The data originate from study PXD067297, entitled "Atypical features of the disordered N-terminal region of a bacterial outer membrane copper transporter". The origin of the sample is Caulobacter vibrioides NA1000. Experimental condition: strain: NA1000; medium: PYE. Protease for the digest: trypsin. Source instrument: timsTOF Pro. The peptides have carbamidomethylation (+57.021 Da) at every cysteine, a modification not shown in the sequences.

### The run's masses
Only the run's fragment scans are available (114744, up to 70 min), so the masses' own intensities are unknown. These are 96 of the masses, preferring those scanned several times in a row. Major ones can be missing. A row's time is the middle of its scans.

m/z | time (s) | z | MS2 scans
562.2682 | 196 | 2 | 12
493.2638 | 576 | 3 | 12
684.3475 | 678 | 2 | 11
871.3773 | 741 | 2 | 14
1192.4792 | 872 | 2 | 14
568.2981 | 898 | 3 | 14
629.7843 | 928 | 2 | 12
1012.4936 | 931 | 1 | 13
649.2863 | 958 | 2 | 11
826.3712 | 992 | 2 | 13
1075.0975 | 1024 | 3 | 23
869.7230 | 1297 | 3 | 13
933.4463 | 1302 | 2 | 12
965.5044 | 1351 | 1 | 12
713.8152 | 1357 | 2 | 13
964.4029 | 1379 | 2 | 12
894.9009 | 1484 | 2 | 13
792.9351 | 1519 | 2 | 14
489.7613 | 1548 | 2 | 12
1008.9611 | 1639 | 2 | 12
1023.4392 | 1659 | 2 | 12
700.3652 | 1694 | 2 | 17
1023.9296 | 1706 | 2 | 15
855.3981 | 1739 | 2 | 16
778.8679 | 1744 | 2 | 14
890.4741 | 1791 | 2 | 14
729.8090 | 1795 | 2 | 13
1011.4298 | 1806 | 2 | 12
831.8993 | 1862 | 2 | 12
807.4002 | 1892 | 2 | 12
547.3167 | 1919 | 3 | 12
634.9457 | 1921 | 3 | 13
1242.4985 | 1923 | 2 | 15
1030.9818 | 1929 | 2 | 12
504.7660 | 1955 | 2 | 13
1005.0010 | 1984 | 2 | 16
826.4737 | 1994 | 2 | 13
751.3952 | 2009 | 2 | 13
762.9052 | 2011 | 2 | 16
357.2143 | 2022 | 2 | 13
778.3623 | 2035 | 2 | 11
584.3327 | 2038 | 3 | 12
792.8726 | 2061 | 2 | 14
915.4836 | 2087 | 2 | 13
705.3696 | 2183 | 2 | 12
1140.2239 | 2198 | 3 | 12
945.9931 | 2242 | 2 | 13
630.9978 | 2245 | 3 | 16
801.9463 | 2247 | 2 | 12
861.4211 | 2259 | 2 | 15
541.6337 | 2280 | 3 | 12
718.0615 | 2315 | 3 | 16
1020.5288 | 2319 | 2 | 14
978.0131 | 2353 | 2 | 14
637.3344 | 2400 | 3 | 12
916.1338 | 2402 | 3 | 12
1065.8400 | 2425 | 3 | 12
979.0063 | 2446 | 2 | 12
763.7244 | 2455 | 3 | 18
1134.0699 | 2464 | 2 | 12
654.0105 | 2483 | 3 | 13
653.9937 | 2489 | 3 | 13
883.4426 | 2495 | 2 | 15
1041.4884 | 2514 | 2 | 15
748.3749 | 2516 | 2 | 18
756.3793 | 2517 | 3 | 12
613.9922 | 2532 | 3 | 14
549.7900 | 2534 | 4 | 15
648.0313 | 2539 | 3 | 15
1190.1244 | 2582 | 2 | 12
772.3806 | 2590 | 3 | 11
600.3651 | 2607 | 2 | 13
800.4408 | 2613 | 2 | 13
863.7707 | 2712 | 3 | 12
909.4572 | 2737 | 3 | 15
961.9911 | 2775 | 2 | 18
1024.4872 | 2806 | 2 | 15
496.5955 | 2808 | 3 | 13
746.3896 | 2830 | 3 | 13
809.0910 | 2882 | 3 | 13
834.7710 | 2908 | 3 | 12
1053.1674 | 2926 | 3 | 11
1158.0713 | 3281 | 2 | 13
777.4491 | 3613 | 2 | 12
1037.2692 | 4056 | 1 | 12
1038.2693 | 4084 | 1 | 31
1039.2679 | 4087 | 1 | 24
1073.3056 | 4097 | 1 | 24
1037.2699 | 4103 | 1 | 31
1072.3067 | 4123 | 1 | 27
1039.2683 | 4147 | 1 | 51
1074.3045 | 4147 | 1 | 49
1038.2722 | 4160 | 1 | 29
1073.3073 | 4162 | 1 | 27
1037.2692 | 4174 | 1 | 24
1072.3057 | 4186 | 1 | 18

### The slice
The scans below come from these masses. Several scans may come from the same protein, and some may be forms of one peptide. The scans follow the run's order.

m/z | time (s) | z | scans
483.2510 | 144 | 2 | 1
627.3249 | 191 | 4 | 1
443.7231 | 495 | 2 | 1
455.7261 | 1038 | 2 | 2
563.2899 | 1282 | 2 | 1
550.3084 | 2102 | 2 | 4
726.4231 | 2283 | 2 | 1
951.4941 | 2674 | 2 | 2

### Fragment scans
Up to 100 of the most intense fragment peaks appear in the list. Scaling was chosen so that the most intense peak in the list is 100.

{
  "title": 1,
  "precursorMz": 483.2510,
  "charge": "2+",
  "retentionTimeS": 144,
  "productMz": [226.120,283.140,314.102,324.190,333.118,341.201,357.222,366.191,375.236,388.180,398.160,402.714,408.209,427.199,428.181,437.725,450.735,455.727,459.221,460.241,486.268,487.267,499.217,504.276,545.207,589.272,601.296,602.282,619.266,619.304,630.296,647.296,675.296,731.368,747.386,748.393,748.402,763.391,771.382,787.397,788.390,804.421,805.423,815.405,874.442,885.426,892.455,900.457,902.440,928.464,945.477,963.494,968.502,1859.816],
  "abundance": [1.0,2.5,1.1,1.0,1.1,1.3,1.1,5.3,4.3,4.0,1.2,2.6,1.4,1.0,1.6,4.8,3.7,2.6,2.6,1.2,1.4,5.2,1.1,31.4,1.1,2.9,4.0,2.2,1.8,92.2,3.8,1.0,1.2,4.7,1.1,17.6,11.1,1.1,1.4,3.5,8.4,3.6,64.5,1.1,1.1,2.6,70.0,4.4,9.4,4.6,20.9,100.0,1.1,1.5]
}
Explained peaks: no ion series assigned
Hits: no confident match
Some peaks fit a peptide that may have been co-isolated: ASGKDESIR/2 at m/z 481.75, with 375.236 [y3], 459.221 [b5], 504.276 [y4], 619.304 [y5], 675.296 [b7], 804.421 [y7]

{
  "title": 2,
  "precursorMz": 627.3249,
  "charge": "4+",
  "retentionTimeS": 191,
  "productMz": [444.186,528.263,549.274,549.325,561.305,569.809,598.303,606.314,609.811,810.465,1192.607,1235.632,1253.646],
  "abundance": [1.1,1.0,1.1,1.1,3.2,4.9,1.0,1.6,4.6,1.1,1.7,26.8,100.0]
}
Explained peaks: 569.809 [y9^2], 1253.646 [b12], 1235.632 [b12-H2O]
Hits:
1. QAELVDQGLEAVDRELAVEEHR - tentative, 40%
Source protein: Uncharacterized protein (CC_0739, Q9AA67), if the peptide is right

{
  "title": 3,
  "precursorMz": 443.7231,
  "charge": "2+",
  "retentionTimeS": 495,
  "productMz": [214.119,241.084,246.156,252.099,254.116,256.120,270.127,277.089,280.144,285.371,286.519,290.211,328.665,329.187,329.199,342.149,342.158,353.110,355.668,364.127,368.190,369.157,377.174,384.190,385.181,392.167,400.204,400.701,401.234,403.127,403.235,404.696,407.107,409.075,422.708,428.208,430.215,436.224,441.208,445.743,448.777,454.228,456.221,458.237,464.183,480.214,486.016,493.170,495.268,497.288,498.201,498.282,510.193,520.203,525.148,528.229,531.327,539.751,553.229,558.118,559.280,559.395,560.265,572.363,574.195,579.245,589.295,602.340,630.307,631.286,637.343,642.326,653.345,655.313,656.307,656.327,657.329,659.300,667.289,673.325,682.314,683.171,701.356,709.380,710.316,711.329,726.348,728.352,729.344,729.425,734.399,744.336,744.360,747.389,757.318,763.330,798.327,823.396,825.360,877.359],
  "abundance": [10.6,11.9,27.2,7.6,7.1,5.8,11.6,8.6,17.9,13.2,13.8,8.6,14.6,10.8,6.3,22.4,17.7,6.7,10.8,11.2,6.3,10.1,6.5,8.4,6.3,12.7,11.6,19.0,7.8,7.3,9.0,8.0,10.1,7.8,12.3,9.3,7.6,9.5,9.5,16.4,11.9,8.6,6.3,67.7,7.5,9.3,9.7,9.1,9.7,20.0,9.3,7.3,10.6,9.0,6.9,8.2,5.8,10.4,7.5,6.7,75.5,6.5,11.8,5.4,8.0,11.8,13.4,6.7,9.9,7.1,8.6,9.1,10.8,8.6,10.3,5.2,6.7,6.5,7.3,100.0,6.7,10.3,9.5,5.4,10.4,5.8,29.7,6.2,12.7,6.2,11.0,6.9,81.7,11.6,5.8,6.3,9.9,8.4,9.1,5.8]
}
Explained peaks: 246.156 [y2 +AR], 458.237 [y4 +PD], 559.280 [y5 +T], 280.144 [y5^2], 673.325 [y6 +N], 744.360 [y7 +A], 214.119 [b3 +AAA], 441.208 [y4-NH3], 655.313 [y6-H2O], 656.307 [y6-NH3], 726.348 [y7-H2O], 384.190 [internal-ANTP]
Hits:
1. AAANTPDAR - confident, 99%
Source protein: TadB-related pilus assembly protein CpaG (cpaG, A0A0H3CC65)

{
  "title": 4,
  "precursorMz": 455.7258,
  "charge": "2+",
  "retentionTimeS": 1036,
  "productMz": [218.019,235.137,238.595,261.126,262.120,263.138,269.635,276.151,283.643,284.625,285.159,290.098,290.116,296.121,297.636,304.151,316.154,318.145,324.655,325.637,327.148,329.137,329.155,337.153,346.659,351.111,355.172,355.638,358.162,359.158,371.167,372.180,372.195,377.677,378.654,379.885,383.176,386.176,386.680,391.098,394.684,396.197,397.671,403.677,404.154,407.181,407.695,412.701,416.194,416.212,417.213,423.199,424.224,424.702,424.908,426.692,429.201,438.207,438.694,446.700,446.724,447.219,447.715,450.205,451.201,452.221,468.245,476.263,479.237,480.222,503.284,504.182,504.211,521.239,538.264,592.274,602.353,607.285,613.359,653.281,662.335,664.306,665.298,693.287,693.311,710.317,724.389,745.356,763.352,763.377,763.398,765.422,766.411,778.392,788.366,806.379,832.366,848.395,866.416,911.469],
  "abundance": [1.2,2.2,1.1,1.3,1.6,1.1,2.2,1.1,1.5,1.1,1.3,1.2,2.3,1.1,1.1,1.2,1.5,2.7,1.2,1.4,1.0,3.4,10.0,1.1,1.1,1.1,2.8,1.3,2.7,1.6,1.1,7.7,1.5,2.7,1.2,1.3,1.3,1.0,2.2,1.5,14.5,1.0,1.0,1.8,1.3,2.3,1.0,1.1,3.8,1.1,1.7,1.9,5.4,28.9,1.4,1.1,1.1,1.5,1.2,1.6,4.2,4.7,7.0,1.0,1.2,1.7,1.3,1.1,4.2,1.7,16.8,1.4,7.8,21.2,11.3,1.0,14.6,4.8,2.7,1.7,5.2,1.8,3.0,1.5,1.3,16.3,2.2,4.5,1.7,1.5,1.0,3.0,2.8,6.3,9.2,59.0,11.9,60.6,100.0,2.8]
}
Explained peaks: 276.151 [y2 +EK], 476.263 [y4 +VT], 662.335 [y6 +AD], 763.377 [y7 +T], 446.724 [precursor-H2O^2], 447.219 [precursor-NH3^2]
Hits:
1. FTADVTEK - doubtful, 30%
Source protein: Lipoprotein (CCNA_02758, A0A0H3CD14), if the peptide is right

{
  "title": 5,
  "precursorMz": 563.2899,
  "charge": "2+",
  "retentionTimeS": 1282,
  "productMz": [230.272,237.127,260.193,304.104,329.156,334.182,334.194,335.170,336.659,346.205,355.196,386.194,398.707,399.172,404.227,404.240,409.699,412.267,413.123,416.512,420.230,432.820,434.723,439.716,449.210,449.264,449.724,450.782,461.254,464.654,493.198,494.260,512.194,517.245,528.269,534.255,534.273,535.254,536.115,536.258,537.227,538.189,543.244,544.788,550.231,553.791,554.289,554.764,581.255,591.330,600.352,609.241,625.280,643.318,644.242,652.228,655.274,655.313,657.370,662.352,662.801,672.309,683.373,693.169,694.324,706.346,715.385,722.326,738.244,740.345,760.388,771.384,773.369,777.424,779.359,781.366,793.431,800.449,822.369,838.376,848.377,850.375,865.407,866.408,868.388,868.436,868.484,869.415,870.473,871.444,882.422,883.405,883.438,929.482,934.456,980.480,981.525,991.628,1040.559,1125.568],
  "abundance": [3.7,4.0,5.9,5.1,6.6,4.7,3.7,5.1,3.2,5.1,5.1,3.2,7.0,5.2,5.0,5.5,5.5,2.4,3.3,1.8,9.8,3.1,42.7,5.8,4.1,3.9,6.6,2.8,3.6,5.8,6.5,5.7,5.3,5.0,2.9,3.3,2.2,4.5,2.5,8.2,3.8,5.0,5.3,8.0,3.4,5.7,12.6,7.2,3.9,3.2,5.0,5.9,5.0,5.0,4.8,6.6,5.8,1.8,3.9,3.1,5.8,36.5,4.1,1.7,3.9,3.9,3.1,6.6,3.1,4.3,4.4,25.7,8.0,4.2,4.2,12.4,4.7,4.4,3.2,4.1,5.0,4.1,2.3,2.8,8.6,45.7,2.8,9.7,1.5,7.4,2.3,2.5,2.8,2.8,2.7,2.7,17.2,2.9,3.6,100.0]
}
Explained peaks: 260.193 [y2 +LK], 420.230 [y3 +C], 535.254 [y4 +D], 672.309 [y5 +H], 336.659 [y5^2], 771.384 [y6 +V], 386.194 [y6^2], 868.436 [y7 +P], 434.723 [y7^2], 981.525 [y8 +L], 355.196 [b4], 591.330 [b6 +VH], 706.346 [b7 +D], 517.245 [y4-H2O], 655.274 [y5-NH3], 848.377 [b8-H2O], 554.289 [precursor-H2O^2], 1125.568 [precursor], 413.123 [internal-HDC], 512.194 [internal-VHDC], 609.241 [internal-PVHDC], 722.326 [internal-PVHDCL]
Hits:
1. SGLPVHDCLK - confident, 99%
Source protein: TadB-related pilus assembly protein CpaG (cpaG, A0A0H3CC65)

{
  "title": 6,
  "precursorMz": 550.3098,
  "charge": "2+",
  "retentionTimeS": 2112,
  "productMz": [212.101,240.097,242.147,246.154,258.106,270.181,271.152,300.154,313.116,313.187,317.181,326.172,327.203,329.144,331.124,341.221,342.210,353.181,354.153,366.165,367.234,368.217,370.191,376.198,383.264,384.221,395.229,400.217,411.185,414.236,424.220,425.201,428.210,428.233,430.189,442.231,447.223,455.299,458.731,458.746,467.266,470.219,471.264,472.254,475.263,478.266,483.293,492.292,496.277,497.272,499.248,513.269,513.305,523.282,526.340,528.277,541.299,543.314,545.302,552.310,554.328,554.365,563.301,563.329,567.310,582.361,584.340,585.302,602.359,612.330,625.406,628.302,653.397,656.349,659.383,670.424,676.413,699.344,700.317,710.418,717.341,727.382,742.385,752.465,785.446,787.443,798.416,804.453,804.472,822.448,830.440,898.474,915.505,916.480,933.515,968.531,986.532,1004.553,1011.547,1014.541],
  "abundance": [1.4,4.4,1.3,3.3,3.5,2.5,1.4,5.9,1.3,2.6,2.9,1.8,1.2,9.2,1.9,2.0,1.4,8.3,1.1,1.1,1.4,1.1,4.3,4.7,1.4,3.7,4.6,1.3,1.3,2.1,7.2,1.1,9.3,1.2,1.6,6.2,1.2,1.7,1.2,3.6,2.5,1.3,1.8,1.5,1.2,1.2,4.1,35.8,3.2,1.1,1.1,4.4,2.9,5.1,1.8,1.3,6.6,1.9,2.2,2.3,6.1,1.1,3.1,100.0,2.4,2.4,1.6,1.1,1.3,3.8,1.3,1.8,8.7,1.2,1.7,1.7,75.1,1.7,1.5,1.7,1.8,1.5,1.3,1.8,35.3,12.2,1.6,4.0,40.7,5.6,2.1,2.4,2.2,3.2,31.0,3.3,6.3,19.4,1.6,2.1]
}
Explained peaks: 659.383 [y6], 787.443 [y8 +AG], 986.532 [y10 +QA], 242.147 [b2 +LQ], 313.187 [b3 +A], 384.221 [b4 +A], 554.328 [b6 +GL], 471.264 [y4-H2O], 528.277 [y5-H2O], 968.531 [y10-H2O], 424.220 [b5-NH3], 541.299 [precursor-H2O^2]
Hits:
1. LQAAGLGENVK - fairly confident, 90%
Source protein: a variant or close relative of TadB-related pilus assembly protein CpaG (cpaG, A0A0H3CC65)

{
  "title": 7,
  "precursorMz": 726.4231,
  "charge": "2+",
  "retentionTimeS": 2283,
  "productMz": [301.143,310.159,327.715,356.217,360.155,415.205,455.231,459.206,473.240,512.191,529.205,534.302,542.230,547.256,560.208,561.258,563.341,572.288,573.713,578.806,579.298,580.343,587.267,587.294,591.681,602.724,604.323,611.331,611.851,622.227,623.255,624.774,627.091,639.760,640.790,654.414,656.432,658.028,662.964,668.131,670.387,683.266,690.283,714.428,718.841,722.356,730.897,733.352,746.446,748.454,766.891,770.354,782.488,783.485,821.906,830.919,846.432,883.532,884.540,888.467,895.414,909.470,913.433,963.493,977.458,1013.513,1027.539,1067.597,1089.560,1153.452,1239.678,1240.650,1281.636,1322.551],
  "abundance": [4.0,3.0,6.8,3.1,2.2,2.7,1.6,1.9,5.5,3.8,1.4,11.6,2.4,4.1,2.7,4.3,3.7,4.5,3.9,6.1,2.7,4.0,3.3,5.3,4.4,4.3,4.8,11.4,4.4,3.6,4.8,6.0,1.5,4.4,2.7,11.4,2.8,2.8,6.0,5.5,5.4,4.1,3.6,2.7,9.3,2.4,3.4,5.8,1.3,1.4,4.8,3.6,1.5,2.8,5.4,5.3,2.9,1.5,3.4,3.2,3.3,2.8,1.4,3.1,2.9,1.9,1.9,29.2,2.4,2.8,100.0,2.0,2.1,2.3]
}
Explained peaks: no ion series assigned
Hits: no confident match

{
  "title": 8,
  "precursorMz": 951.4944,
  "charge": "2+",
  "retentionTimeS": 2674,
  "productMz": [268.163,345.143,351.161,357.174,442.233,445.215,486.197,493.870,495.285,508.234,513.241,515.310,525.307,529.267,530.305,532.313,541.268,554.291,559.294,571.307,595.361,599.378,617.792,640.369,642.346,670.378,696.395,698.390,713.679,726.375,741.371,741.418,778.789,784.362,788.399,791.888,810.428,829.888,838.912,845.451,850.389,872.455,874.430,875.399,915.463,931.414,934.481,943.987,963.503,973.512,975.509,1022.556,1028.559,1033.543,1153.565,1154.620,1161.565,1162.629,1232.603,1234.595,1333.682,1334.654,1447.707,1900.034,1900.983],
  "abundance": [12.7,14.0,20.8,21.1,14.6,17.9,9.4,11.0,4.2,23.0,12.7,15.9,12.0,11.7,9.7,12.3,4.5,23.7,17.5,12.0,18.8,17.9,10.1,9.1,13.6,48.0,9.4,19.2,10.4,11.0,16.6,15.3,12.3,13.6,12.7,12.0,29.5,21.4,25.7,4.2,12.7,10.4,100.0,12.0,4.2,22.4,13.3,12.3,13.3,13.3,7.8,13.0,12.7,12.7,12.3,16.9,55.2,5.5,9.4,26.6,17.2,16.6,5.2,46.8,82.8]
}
Explained peaks: 874.430 [y8], 973.512 [y9 +V], 1161.565 [y11 +MG], 1232.603 [y12 +A], 571.307 [b5], 670.378 [b6 +V], 741.418 [b7 +A], 872.455 [b8 +M], 1028.559 [b10 +GV], 829.888 [y16-NH3^2], 554.291 [b5-NH3], 345.143 [internal-TEN]
Hits:
1. ILTENVAMGVPMDAALEK - fairly confident, 90%
Source protein: TadB-related pilus assembly protein CpaG (cpaG, A0A0H3CC65)

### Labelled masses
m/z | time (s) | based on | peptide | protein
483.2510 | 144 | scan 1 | unassigned | -
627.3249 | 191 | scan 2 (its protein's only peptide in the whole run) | QAELVDQGLEAVDRELAVEEHR (only a guess) | Uncharacterized protein (Q9AA67), if the peptide is right (rests on one peptide)
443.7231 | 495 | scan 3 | AAANTPDAR | cpaG
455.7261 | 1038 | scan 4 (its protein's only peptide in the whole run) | FTADVTEK (only a guess) | Lipoprotein (A0A0H3CD14), if the peptide is right (rests on one peptide)
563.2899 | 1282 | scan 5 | SGLPVHDCLK | cpaG
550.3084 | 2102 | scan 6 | LQAAGLGENVK | a variant or close relative of cpaG
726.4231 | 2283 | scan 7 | unassigned | -
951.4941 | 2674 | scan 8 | ILTENVAMGVPMDAALEK | cpaG

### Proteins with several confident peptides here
- Scans 3, 5, 6 and 8: 4 peptides of TadB-related pilus assembly protein CpaG (cpaG, A0A0H3CC65) or of its close relatives.